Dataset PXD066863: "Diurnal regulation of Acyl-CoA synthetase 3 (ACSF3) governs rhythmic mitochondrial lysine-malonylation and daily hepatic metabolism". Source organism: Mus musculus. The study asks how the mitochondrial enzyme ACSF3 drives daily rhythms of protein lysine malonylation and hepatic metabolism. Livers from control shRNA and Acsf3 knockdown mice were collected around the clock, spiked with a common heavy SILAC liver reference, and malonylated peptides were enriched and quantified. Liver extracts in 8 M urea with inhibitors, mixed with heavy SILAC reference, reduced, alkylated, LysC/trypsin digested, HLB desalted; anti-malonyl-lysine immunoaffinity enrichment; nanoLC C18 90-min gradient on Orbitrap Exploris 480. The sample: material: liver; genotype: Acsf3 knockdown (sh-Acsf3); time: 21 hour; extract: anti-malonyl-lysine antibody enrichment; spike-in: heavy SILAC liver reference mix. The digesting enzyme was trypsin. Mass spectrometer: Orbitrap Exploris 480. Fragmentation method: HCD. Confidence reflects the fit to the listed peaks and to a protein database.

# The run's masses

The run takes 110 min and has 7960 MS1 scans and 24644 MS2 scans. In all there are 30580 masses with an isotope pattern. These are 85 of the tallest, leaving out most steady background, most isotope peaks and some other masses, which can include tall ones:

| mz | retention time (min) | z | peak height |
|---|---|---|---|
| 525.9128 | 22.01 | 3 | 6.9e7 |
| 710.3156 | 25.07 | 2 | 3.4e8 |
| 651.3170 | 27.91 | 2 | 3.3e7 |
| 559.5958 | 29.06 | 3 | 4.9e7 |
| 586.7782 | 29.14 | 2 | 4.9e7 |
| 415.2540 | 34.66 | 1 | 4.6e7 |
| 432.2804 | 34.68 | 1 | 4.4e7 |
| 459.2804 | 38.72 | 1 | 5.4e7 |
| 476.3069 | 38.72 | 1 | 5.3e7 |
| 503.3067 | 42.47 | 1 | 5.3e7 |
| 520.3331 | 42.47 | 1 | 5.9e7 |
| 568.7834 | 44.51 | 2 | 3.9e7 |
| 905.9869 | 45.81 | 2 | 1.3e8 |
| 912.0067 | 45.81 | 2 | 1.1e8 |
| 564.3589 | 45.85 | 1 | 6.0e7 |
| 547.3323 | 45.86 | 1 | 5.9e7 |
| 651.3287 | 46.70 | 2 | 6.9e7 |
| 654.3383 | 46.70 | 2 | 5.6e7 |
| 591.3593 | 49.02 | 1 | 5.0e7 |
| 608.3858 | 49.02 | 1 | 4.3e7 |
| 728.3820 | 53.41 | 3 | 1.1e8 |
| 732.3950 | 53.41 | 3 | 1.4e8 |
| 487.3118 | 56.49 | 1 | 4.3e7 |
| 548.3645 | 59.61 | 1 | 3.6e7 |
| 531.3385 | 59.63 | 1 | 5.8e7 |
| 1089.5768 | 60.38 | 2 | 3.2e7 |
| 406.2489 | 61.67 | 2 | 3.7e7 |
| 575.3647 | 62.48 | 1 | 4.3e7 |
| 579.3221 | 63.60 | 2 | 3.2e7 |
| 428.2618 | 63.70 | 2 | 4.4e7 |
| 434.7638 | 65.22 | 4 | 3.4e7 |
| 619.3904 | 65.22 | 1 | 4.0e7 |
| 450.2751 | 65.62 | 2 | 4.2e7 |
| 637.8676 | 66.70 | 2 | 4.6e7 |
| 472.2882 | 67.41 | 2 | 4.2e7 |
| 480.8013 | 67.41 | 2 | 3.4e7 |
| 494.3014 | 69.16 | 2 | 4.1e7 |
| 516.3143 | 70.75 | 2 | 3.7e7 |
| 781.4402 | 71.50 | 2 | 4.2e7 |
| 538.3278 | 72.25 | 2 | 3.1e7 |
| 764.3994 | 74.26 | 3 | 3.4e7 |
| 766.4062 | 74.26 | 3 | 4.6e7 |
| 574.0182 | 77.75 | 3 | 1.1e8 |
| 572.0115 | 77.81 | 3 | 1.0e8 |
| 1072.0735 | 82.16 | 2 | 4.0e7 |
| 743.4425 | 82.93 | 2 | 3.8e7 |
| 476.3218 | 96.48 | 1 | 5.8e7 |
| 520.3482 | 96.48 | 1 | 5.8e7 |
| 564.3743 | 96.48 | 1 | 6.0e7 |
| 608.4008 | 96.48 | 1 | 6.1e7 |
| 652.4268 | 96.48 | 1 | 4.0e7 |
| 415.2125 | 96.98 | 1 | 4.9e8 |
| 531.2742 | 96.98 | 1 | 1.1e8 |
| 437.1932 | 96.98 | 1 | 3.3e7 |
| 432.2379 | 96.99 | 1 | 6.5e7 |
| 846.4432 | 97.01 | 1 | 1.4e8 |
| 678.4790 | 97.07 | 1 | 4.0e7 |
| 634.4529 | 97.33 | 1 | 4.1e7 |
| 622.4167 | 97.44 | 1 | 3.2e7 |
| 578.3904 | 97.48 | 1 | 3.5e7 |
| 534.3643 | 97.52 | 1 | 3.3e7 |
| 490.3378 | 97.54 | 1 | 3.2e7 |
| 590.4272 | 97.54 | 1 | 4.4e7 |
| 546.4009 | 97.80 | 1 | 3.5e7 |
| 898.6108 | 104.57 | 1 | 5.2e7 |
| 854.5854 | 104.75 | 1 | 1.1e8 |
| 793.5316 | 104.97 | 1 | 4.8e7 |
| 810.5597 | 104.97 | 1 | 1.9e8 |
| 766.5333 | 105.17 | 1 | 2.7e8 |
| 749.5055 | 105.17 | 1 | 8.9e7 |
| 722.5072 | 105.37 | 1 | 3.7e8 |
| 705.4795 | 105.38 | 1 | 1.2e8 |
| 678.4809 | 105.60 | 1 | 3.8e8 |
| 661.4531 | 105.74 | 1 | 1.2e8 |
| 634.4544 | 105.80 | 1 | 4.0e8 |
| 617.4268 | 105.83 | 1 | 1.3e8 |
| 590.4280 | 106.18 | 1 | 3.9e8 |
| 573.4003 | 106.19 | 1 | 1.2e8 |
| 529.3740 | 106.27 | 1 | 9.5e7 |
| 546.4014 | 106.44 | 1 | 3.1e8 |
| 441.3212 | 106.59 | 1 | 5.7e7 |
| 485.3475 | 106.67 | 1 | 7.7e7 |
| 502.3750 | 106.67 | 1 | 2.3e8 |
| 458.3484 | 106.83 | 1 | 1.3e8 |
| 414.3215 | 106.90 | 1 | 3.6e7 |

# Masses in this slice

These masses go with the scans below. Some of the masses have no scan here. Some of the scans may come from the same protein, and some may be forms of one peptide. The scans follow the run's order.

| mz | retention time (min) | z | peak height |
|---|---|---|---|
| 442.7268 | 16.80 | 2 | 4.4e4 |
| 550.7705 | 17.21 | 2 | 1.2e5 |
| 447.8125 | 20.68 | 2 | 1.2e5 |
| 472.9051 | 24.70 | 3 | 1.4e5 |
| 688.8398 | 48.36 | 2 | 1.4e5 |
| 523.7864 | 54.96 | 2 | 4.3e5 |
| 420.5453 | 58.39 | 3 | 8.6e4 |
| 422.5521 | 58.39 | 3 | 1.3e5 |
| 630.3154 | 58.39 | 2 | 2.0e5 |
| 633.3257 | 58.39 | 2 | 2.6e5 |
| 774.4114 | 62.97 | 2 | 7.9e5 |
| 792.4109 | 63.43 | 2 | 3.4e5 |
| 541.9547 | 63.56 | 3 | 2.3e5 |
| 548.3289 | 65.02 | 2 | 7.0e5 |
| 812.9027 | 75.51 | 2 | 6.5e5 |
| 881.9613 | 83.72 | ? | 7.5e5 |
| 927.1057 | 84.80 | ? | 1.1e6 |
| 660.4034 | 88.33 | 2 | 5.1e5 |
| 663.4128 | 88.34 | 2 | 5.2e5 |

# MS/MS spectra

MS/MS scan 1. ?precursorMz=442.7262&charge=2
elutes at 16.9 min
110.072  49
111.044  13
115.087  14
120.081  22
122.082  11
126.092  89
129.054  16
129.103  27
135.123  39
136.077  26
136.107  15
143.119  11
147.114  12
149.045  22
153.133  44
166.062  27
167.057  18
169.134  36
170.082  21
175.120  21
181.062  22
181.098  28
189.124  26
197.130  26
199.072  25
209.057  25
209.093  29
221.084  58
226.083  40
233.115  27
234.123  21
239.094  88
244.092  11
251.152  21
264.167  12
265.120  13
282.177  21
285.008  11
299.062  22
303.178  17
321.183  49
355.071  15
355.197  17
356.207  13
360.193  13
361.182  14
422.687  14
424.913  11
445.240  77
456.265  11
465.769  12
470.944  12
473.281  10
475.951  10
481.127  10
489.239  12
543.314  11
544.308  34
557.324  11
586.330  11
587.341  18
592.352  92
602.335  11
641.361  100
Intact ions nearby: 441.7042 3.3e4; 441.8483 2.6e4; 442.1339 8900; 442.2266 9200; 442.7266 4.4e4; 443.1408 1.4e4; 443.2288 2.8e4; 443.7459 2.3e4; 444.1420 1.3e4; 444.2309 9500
Candidate sequences:
  ENPVYEK(+6.02), probability 0.99
Protein: Large ribosomal subunit protein uL18 (Rpl5, P47962)
Fragment ions:
* 135.123 = y1-H2O
* 136.077 = immonium Y
* 136.107 = y1-NH3
* 153.133 = y1
* 226.083 = b2-H2O
* 244.092 = b2
* 264.167 = y2-H2O
* 282.177 = y2
* 321.183 = y5^2+
* 360.193 = internal-PVY
* 445.240 = y3
* 544.308 = y4
* 641.361 = y5

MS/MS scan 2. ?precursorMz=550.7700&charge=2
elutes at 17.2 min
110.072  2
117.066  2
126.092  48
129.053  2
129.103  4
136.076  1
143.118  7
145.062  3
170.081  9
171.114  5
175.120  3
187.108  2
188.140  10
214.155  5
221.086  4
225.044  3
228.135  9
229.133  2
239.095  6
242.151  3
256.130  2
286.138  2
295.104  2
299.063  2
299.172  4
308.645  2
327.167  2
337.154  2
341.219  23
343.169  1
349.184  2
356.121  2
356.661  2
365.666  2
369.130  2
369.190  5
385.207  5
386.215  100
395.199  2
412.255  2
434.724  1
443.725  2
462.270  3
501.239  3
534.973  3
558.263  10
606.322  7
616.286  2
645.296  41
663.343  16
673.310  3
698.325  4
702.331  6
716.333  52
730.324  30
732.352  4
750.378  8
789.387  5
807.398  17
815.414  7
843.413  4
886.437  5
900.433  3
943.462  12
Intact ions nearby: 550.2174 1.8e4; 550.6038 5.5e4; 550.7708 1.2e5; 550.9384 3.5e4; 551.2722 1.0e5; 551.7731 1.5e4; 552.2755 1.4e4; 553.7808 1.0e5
Candidate sequences:
  LGK(+86.00)ASGDPGGR, probability 0.99
Protein: tRNA (guanine(26)-N(2))-dimethyltransferase (Trmt1, Q3TX08)
Fragment ions:
* 117.066 = internal-SG-CO
* 143.118 = a2
* 145.062 = internal-SG
* 171.114 = b2
* 175.120 = y1
* 286.138 = internal-K(+86.00)A
* 369.190 = y4-NH3
* 385.207 = b3
* 386.215 = y4
* 501.239 = y5
* 558.263 = y6
* 645.296 = y7
* 698.325 = y8-H2O
* 716.333 = y8

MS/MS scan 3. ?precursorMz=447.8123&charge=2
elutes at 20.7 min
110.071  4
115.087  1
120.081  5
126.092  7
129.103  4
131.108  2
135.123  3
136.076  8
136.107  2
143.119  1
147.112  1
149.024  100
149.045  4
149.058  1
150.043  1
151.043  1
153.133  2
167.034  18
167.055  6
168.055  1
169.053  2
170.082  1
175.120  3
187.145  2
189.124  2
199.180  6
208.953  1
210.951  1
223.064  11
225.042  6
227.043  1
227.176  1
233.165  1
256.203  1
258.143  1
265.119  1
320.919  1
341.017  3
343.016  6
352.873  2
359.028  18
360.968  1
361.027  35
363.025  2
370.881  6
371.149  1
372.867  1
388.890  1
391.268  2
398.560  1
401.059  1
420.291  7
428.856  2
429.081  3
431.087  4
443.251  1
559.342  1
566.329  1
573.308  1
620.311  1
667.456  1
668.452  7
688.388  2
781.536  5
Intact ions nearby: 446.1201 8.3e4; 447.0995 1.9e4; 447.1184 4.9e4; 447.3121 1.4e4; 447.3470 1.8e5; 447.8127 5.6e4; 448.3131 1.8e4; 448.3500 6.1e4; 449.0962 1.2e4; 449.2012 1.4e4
Candidate sequences:
  ILNK(+6.02)PGLK(+6.02), probability 0.45
  something else, probability 0.55
Protein: 3-alpha-hydroxysteroid dehydrogenase type 1 (Akr1c14, Q91WT7) (or a close relative), if the peptide is right
Fragment ions:
* 135.123 = y1-H2O
* 136.107 = y1-NH3
* 153.133 = y1
* 199.180 = a2
* 227.176 = b2
* 391.268 = y7^2+
* 420.291 = y4
* 668.452 = y6
* 781.536 = y7

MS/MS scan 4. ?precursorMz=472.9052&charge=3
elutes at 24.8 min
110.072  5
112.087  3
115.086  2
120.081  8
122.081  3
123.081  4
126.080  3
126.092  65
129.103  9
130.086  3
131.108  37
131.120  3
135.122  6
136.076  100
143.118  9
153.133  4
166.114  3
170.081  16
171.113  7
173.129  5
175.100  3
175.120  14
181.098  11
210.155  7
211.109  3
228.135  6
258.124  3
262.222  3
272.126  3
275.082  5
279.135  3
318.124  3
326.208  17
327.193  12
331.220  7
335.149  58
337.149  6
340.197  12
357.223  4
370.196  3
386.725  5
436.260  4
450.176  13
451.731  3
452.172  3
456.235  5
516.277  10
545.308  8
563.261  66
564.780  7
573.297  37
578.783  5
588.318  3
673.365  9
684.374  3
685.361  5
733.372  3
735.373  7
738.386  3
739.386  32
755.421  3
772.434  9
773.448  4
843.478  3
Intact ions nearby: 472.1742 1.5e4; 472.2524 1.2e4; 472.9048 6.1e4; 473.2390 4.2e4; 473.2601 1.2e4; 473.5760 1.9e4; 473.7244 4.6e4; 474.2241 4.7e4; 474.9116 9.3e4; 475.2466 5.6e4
Candidate sequences:
  GK(+86.00)NC(+57.02)VAIAADRR, probability 0.90
Protein: Proteasome subunit beta type-3 (Psmb3, Q9R1P1)
Fragment ions:
* 112.087 = immonium R-NH3
* 166.114 = y2^2+
* 175.120 = y1
* 272.126 = b2
* 331.220 = y2
* 386.725 = y7^2+
* 436.260 = y8^2+
* 516.277 = y9^2+
* 564.780 = y10-NH3^2+
* 573.297 = y10^2+
* 588.318 = y5
* 684.374 = y6-NH3
* 755.421 = y7-NH3
* 772.434 = y7

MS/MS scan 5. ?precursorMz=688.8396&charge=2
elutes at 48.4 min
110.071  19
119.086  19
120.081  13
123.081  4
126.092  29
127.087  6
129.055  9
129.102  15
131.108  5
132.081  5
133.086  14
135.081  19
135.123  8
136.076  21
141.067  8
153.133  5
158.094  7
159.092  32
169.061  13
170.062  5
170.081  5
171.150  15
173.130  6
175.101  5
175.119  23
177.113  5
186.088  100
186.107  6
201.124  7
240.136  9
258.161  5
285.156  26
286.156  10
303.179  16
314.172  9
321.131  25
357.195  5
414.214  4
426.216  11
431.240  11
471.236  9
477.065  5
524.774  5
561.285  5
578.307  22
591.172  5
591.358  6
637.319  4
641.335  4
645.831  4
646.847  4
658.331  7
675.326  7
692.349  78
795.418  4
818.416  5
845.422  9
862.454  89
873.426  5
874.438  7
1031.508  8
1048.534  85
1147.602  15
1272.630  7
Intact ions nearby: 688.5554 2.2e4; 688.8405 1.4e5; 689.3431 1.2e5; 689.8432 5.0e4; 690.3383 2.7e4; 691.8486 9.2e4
Candidate sequences:
  ANVWK(+86.00)NFQQR, probability 0.99
Protein: Long-chain fatty acid transport protein 5 (Slc27a5, Q4LDG0)
Fragment ions:
* 120.081 = immonium F
* 158.094 = a2
* 159.092 = immonium W
* 169.061 = b2-NH3
* 175.119 = y1
* 186.088 = b2
* 285.156 = b3
* 303.179 = y2
* 414.214 = y3-NH3
* 431.240 = y3
* 471.236 = b4
* 561.285 = y4-NH3
* 578.307 = y4
* 675.326 = y5-NH3
* 692.349 = y5

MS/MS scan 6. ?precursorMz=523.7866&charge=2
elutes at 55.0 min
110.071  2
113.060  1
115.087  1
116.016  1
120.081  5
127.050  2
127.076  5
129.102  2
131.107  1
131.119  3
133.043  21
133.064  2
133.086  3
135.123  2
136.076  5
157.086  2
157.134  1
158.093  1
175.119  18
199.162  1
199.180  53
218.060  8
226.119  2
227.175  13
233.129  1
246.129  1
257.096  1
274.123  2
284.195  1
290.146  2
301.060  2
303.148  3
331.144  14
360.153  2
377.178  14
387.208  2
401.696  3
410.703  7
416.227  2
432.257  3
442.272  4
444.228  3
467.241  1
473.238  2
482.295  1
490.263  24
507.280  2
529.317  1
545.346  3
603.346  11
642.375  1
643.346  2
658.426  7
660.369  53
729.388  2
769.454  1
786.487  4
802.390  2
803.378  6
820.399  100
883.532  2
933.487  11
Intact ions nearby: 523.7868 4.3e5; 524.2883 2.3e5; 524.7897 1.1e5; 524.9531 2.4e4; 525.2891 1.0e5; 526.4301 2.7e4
Candidate sequences:
  LLC(+57.02)GLLSDR, probability 0.99
Protein: Macrophage migration inhibitory factor (Mif, P34884)
Fragment ions:
* 133.043 = immonium C(cam)
* 158.093 = y1-NH3
* 175.119 = y1
* 199.180 = a2
* 218.060 = internal-C(+57.02)G
* 227.175 = b2
* 246.129 = internal-LC(+57.02)-CO
* 274.123 = internal-LC(+57.02)
* 284.195 = internal-GLL
* 290.146 = y2
* 331.144 = internal-LC(+57.02)G
* 360.153 = y3-NH3
* 377.178 = y3
* 387.208 = b3
* 401.696 = y7-H2O^2+
* 410.703 = y7^2+
* 444.228 = b4
* 467.241 = y8^2+
* 473.238 = y4-NH3
* 490.263 = y4
* 603.346 = y5
* 643.346 = y6-NH3
* 660.369 = y6
* 802.390 = y7-H2O
* 803.378 = y7-NH3
* 820.399 = y7
* 933.487 = y8
Likely interfering peptide: YPQLLSGIR/2 at m/z 523.80, with y4 432.257, y6 658.426, y7 786.487, y8 883.532

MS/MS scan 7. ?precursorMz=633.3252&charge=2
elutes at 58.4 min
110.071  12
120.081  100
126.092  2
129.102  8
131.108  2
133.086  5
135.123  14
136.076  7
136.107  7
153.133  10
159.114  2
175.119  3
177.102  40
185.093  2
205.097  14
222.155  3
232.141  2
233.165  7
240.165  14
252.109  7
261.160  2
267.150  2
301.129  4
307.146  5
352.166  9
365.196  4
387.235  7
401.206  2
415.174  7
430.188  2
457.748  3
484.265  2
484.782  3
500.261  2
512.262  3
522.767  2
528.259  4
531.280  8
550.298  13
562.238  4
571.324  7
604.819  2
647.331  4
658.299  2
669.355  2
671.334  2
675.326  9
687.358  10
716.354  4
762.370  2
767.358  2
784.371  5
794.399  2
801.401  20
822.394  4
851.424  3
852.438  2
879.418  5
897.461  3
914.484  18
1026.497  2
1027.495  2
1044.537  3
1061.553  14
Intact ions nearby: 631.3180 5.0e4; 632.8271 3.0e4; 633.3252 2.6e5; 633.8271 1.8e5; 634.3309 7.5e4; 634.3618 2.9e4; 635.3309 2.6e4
Candidate sequences:
  GFFLNHYFSK(+6.02), probability 0.99
Protein: Prostaglandin reductase-3 (Ptgr3, Q8BGC4)
Fragment ions:
* 110.071 = immonium H
* 120.081 = immonium F
* 135.123 = y1-H2O
* 136.076 = immonium Y
* 136.107 = y1-NH3
* 153.133 = y1
* 177.102 = a2
* 205.097 = b2
* 222.155 = y2-H2O
* 233.165 = internal-FL-CO
* 240.165 = y2
* 252.109 = internal-NH
* 261.160 = internal-FL
* 301.129 = internal-HY
* 352.166 = b3
* 365.196 = internal-LNH
* 387.235 = y3
* 401.206 = y6^2+
* 415.174 = internal-NHY
* 457.748 = y7^2+
* 512.262 = internal-FLNH
* 522.767 = y8-NH3^2+
* 528.259 = internal-LNHY
* 531.280 = y8^2+
* 550.298 = y4
* 604.819 = y9^2+
* 687.358 = y5
* 716.354 = b6
* 784.371 = y6-NH3
* 801.401 = y6
* 851.424 = a7
* 879.418 = b7
* 897.461 = y7-NH3
* 914.484 = y7
* 1026.497 = b8
* 1027.495 = b8 M+1
* 1044.537 = y8-NH3
* 1061.553 = y8

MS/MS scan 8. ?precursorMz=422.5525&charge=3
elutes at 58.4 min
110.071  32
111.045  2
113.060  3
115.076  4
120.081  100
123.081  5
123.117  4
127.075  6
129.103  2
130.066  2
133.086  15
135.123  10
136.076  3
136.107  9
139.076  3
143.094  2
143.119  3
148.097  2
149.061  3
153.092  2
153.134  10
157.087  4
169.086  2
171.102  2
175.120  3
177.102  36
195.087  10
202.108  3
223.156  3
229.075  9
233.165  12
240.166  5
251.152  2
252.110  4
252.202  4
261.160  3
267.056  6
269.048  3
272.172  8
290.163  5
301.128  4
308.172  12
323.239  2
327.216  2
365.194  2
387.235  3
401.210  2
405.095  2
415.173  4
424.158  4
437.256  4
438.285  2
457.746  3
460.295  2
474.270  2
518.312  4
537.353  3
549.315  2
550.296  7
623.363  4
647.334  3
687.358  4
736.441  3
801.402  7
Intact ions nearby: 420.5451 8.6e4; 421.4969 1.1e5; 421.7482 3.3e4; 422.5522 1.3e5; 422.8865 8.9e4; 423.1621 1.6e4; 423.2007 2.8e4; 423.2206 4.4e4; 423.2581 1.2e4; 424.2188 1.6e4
Same neutral mass as scan 7, in a different charge state and at about the same time. Recurring here: scan 7's y1, y2, y3, y4, y5, y6 and y7^2+.
Candidate sequences:
  GFFLNHYFSK(+6.02), probability 0.95
Protein: Prostaglandin reductase-3 (Ptgr3, Q8BGC4)
Fragment ions:
* 110.071 = immonium H
* 120.081 = immonium F
* 135.123 = y1-H2O
* 136.076 = immonium Y
* 136.107 = y1-NH3
* 153.134 = y1
* 177.102 = a2
* 233.165 = internal-FL-CO
* 240.166 = y2
* 252.110 = internal-NH
* 261.160 = internal-FL
* 365.194 = internal-LNH
* 387.235 = y3
* 415.173 = internal-NHY
* 457.746 = y7^2+
* 550.296 = y4
* 687.358 = y5
* 801.402 = y6

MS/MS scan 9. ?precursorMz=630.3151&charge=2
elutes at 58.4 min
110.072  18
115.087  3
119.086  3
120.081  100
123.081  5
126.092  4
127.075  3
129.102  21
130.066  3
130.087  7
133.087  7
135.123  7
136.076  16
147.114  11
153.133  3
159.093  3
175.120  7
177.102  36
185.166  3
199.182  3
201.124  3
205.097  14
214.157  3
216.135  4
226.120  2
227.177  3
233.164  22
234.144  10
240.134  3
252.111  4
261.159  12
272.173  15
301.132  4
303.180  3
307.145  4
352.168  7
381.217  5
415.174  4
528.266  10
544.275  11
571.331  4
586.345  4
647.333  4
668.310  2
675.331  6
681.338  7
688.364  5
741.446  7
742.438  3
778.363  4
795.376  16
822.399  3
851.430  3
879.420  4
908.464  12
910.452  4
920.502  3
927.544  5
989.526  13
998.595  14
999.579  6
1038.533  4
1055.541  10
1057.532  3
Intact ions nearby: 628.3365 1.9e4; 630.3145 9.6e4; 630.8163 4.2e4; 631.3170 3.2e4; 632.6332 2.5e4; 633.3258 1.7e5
Compared with scan 8, the neutral mass is about 6.02 Da lighter. Moved by the same mass: that scan's y1 to 147.114, y2 to 234.144, y3 to 381.217, y4 to 544.275, y5 to 681.338.
Candidate sequences:
  GFFLNHYFSK, probability 0.99
Protein: Prostaglandin reductase-3 (Ptgr3, Q8BGC4)
Fragment ions:
* 110.072 = immonium H
* 120.081 = immonium F
* 129.102 = y1-H2O
* 130.087 = y1-NH3
* 136.076 = immonium Y
* 147.114 = y1
* 177.102 = a2
* 205.097 = b2
* 216.135 = y2-H2O
* 233.164 = internal-FL-CO
* 234.144 = y2
* 252.111 = internal-NH
* 261.159 = internal-FL
* 301.132 = internal-HY
* 352.168 = b3
* 381.217 = y3
* 415.174 = internal-NHY
* 528.266 = y8^2+
* 544.275 = y4
* 681.338 = y5
* 778.363 = y6-NH3
* 795.376 = y6
* 879.420 = b7
* 908.464 = y7
* 1055.541 = y8

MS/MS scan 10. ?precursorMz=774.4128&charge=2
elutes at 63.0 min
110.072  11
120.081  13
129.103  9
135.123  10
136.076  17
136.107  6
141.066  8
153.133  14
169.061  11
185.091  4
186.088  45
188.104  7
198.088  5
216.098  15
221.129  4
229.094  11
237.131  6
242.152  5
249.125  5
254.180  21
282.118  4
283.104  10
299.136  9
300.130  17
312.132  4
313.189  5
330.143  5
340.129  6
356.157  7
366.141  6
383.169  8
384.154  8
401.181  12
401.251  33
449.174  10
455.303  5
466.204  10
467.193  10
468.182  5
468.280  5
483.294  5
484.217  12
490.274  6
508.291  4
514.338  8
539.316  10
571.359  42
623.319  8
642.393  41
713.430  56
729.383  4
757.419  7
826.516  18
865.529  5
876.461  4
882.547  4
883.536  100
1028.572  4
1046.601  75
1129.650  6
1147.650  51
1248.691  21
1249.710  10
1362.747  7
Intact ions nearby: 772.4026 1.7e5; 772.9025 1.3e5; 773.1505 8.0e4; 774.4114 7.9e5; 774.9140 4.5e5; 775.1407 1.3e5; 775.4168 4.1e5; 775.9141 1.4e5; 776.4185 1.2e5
Candidate sequences: no confident match

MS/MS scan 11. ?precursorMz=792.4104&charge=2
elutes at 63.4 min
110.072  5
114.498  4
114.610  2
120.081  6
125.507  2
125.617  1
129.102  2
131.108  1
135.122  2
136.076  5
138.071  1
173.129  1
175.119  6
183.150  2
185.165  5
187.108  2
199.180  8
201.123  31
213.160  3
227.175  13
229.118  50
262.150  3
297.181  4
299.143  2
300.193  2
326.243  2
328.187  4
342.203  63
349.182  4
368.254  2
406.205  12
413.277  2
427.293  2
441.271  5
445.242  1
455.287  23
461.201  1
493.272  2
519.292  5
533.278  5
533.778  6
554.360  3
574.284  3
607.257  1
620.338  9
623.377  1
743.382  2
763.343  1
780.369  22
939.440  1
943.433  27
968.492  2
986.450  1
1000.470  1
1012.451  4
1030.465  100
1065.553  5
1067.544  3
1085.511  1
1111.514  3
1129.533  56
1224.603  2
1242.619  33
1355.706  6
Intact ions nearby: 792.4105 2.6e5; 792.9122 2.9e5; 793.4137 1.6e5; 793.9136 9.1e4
Candidate sequences:
  DIILVSYC(+57.02)TLGSSR, probability 0.99
Protein: 3-alpha-hydroxysteroid dehydrogenase type 1 (Akr1c14, Q91WT7)
Fragment ions:
* 136.076 = immonium Y
* 175.119 = y1
* 185.165 = internal-LV-CO
* 187.108 = internal-VS
* 199.180 = internal-II-CO
* 201.123 = a2
* 213.160 = internal-LV
* 227.175 = internal-II
* 229.118 = b2
* 262.150 = y2
* 300.193 = internal-LVS
* 326.243 = internal-ILV
* 342.203 = b3
* 349.182 = y3
* 406.205 = y4
* 413.277 = internal-ILVS
* 427.293 = a4
* 455.287 = b4
* 519.292 = y5
* 554.360 = b5
* 620.338 = y6
* 623.377 = b6-H2O
* 763.343 = y7-NH3
* 780.369 = y7
* 943.433 = y8
* 1012.451 = y9-H2O
* 1030.465 = y9
* 1111.514 = y10-H2O
* 1129.533 = y10
* 1224.603 = y11-H2O
* 1242.619 = y11
* 1355.706 = y12

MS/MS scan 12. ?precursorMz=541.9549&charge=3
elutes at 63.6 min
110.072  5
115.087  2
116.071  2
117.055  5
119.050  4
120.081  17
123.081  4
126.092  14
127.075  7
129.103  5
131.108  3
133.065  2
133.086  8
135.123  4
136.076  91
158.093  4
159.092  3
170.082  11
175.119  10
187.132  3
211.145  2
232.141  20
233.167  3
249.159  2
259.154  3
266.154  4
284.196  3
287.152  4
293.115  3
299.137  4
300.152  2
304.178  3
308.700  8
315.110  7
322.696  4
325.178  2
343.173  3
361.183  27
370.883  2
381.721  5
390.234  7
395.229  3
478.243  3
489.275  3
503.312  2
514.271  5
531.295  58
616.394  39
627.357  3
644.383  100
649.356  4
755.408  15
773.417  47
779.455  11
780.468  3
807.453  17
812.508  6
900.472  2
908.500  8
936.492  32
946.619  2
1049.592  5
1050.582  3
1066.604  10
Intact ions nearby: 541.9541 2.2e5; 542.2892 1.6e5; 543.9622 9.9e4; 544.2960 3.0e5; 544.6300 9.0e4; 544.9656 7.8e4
Candidate sequences:
  FRLNLYELK(+86.00)EGR, probability 0.99
Protein: Proteasome subunit beta type-3 (Psmb3, Q9R1P1)
Fragment ions:
* 120.081 = immonium F
* 136.076 = immonium Y
* 158.093 = y1-NH3
* 175.119 = y1
* 232.141 = y2
* 266.154 = b4^2+
* 287.152 = b2-NH3
* 293.115 = internal-YE
* 304.178 = b2
* 322.696 = b5^2+
* 343.173 = y3-H2O
* 361.183 = y3
* 395.229 = b6-H2O^2+
* 503.312 = a4
* 514.271 = b4-NH3
* 531.295 = b4
* 616.394 = a5
* 627.357 = b5-NH3
* 644.383 = b5
* 779.455 = a6
* 807.453 = b6
* 908.500 = a7
* 936.492 = b7
* 1049.592 = b8

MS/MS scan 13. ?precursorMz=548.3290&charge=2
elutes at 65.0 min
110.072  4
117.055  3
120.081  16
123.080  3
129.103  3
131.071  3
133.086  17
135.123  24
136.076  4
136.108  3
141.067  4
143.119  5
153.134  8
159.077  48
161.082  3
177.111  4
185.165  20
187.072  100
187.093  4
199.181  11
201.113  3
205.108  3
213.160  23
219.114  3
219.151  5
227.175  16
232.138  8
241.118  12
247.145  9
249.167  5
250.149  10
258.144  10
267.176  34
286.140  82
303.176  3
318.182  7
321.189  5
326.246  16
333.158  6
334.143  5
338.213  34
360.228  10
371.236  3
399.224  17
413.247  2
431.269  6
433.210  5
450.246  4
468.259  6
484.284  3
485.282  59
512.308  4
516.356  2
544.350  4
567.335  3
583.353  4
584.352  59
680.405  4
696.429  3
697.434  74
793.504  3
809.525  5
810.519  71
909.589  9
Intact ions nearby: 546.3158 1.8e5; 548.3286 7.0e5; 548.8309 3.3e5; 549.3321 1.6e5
Candidate sequences:
  DAVLLVFANK(+6.02), probability 0.99
Protein: ADP-ribosylation factor 1 (Arf1, P84078) (or a close relative)
Fragment ions:
* 120.081 = immonium F
* 135.123 = y1-H2O
* 136.108 = y1-NH3
* 153.134 = y1
* 159.077 = a2
* 185.165 = internal-VL-CO
* 187.072 = b2
* 199.181 = internal-LL-CO
* 213.160 = internal-VL
* 219.114 = internal-FA
* 219.151 = internal-VF-CO
* 227.175 = internal-LL
* 247.145 = internal-VF
* 249.167 = y2-H2O
* 250.149 = y2-NH3
* 258.144 = a3
* 267.176 = y2
* 286.140 = b3
* 318.182 = internal-VFA
* 321.189 = y3-NH3
* 326.246 = internal-VLL
* 333.158 = internal-FAN
* 338.213 = y3
* 360.228 = internal-LVF
* 399.224 = b4
* 431.269 = internal-LVFA
* 468.259 = y4-NH3
* 485.282 = y4
* 512.308 = b5
* 584.352 = y5
* 680.405 = y6-NH3
* 697.434 = y6
* 810.519 = y7
* 909.589 = y8

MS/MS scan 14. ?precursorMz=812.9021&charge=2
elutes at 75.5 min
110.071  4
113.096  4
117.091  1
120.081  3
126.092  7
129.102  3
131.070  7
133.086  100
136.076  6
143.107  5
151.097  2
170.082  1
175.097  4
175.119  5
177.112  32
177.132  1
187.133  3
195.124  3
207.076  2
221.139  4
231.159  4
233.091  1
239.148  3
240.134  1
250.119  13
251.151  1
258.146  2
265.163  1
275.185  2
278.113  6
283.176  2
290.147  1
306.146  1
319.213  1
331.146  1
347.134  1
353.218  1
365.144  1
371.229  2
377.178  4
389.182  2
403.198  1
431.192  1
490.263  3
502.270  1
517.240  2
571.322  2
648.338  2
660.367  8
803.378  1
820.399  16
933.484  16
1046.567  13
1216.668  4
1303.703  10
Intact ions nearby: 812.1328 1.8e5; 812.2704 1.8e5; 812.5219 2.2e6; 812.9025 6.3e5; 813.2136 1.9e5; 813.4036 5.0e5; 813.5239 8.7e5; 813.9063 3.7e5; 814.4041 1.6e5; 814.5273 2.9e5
Compared with scan 6, this peptide measures about 578.23 Da heavier. Shared peaks include that scan's y1, y2, y3, y4, y6, y7 and y8.
Candidate sequences:
  NYSK(+86.00)LLC(+57.02)GLLSDR, probability 0.99
Protein: Macrophage migration inhibitory factor (Mif, P34884)
Fragment ions:
* 136.076 = immonium Y
* 175.119 = y1
* 250.119 = a2
* 278.113 = b2
* 290.147 = y2
* 331.146 = internal-LC(+57.02)G
* 347.134 = b3-H2O
* 365.144 = b3
* 371.229 = internal-GLLS
* 377.178 = y3
* 490.263 = y4
* 660.367 = y6
* 803.378 = y7-NH3
* 820.399 = y7
* 933.484 = y8
* 1046.567 = y9

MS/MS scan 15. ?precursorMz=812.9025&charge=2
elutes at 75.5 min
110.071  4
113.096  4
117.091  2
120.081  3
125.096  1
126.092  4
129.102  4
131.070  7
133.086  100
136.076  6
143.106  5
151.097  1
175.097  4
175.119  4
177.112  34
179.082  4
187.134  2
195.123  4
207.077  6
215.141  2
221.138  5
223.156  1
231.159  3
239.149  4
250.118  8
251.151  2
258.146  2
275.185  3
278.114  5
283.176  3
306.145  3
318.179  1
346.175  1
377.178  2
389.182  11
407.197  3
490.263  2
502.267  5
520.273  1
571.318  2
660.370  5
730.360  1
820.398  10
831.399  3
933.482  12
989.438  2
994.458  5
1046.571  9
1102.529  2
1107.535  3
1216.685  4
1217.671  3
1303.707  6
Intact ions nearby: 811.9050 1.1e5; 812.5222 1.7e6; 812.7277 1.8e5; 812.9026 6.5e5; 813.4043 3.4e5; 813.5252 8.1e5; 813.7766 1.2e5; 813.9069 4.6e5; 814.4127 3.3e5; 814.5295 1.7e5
The same precursor as scan 14 and at about the same time. Shared peaks include that scan's b2, y1, y3, y4, y6, y7, y8 and y9.
Candidate sequences:
  NYSK(+86.00)LLC(+57.02)GLLSDR, probability 0.99
Protein: Macrophage migration inhibitory factor (Mif, P34884)
Fragment ions:
* 136.076 = immonium Y
* 175.119 = y1
* 250.118 = a2
* 278.114 = b2
* 377.178 = y3
* 490.263 = y4
* 660.370 = y6
* 820.398 = y7
* 933.482 = y8
* 1046.571 = y9

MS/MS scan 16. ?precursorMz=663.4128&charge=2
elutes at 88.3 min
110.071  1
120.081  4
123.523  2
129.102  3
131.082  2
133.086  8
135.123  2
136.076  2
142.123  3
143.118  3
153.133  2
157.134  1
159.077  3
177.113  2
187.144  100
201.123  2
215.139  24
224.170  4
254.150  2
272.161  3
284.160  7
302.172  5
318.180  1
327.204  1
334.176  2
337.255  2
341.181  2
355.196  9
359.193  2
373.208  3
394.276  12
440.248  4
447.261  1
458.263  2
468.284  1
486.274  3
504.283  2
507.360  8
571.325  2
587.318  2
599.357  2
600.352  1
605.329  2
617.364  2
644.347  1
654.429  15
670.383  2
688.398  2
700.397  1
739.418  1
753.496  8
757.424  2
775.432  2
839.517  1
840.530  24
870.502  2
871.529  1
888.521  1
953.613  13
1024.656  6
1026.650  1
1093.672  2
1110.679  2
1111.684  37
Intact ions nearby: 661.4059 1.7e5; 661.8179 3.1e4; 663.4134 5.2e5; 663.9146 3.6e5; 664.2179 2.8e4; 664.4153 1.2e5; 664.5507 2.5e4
Candidate sequences:
  TISALSVFLGLAK(+6.02), probability 0.99
Protein: Long-chain fatty acid transport protein 5 (Slc27a5, Q4LDG0)
Fragment ions:
* 120.081 = immonium F
* 131.082 = internal-SA-CO
* 135.123 = y1-H2O
* 153.133 = y1
* 159.077 = internal-SA
* 187.144 = a2
* 201.123 = internal-IS
* 215.139 = b2
* 224.170 = y2
* 254.150 = internal-ISA-H2O
* 272.161 = internal-ISA
* 284.160 = b3-H2O
* 302.172 = b3
* 318.180 = internal-FLG
* 334.176 = internal-SVF
* 337.255 = y3
* 355.196 = b4-H2O
* 359.193 = internal-SALS
* 373.208 = b4
* 394.276 = y4
* 447.261 = internal-LSVF
* 468.284 = b5-H2O
* 507.360 = y5
* 654.429 = y6
* 753.496 = y7
* 840.530 = y8
* 953.613 = y9
* 1024.656 = y10
* 1093.672 = y11-H2O
* 1111.684 = y11

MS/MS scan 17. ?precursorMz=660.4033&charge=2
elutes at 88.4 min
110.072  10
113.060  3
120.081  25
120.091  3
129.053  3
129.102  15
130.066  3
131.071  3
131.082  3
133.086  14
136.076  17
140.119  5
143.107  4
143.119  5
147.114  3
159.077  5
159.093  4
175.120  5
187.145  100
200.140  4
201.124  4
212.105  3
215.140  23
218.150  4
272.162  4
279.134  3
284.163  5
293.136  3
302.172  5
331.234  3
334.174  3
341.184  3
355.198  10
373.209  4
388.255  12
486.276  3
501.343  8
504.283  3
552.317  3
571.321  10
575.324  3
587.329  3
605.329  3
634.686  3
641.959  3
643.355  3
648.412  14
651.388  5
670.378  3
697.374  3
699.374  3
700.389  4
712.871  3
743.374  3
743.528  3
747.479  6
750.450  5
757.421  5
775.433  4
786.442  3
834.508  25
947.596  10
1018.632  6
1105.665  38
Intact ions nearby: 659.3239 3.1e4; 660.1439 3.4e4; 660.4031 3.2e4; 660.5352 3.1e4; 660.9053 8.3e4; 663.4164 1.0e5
Compared with scan 16, this peptide measures about 6.02 Da lighter. Recurring here: scan 16's b2, b3 and b4. Shifted by that mass: scan 16's y1 to 147.114, y2 to 218.150, y3 to 331.234, y4 to 388.255, y5 to 501.343.
Candidate sequences:
  TISALSVFLGLAK, probability 0.99
Protein: Long-chain fatty acid transport protein 5 (Slc27a5, Q4LDG0)
Fragment ions:
* 120.081 = immonium F
* 129.102 = y1-H2O
* 131.082 = internal-SA-CO
* 147.114 = y1
* 159.077 = internal-SA
* 187.145 = a2
* 200.140 = y2-H2O
* 201.124 = y2-NH3
* 215.140 = b2
* 218.150 = y2
* 272.162 = internal-ISA
* 284.163 = b3-H2O
* 302.172 = b3
* 331.234 = y3
* 355.198 = b4-H2O
* 373.209 = b4
* 388.255 = y4
* 501.343 = y5
* 648.412 = y6
* 747.479 = y7
* 834.508 = y8
* 947.596 = y9
* 1018.632 = y10
* 1105.665 = y11

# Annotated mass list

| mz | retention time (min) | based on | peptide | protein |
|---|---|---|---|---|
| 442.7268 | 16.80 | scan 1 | ENPVYEK(+6.02) | Rpl5 |
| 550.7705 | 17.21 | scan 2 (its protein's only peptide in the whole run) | LGK(+86.00)ASGDPGGR | Trmt1 (rests on one peptide) |
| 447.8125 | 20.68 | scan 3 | ILNK(+6.02)PGLK(+6.02) (only a guess) | Akr1c14 (or a close relative), if the peptide is right |
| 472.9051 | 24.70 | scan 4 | GK(+86.00)NC(+57.02)VAIAADRR | Psmb3 |
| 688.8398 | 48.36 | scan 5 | ANVWK(+86.00)NFQQR | Slc27a5 |
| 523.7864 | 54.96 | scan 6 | LLC(+57.02)GLLSDR | Mif |
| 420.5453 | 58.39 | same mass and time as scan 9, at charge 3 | GFFLNHYFSK | Ptgr3 |
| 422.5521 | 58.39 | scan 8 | GFFLNHYFSK(+6.02) | Ptgr3 |
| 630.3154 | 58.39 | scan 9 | GFFLNHYFSK | Ptgr3 |
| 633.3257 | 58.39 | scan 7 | GFFLNHYFSK(+6.02) | Ptgr3 |
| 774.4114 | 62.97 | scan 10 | unassigned | - |
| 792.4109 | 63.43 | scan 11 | DIILVSYC(+57.02)TLGSSR | Akr1c14 |
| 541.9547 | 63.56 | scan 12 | FRLNLYELK(+86.00)EGR | Psmb3 |
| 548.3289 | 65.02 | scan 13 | DAVLLVFANK(+6.02) | Arf1 (or a close relative) |
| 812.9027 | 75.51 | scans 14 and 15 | NYSK(+86.00)LLC(+57.02)GLLSDR | Mif |
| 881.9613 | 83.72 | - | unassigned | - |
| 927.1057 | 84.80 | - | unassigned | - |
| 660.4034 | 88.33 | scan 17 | TISALSVFLGLAK | Slc27a5 |
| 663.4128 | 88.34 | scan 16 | TISALSVFLGLAK(+6.02) | Slc27a5 |

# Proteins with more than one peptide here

- Scans 4 and 12: 2 peptides of Proteasome subunit beta type-3 (Psmb3, Q9R1P1). These scans cover residues 16-27 and 69-80 of its 205 residues.
- Scans 5, 16 and 17: 2 peptides of Long-chain fatty acid transport protein 5 (Slc27a5, Q4LDG0). These scans cover residues 183-195 and 412-421 of its 689 residues.
- Scans 6, 14 and 15: 2 peptides of Macrophage migration inhibitory factor (Mif, P34884). These scans cover residues 75-87 of its 115 residues.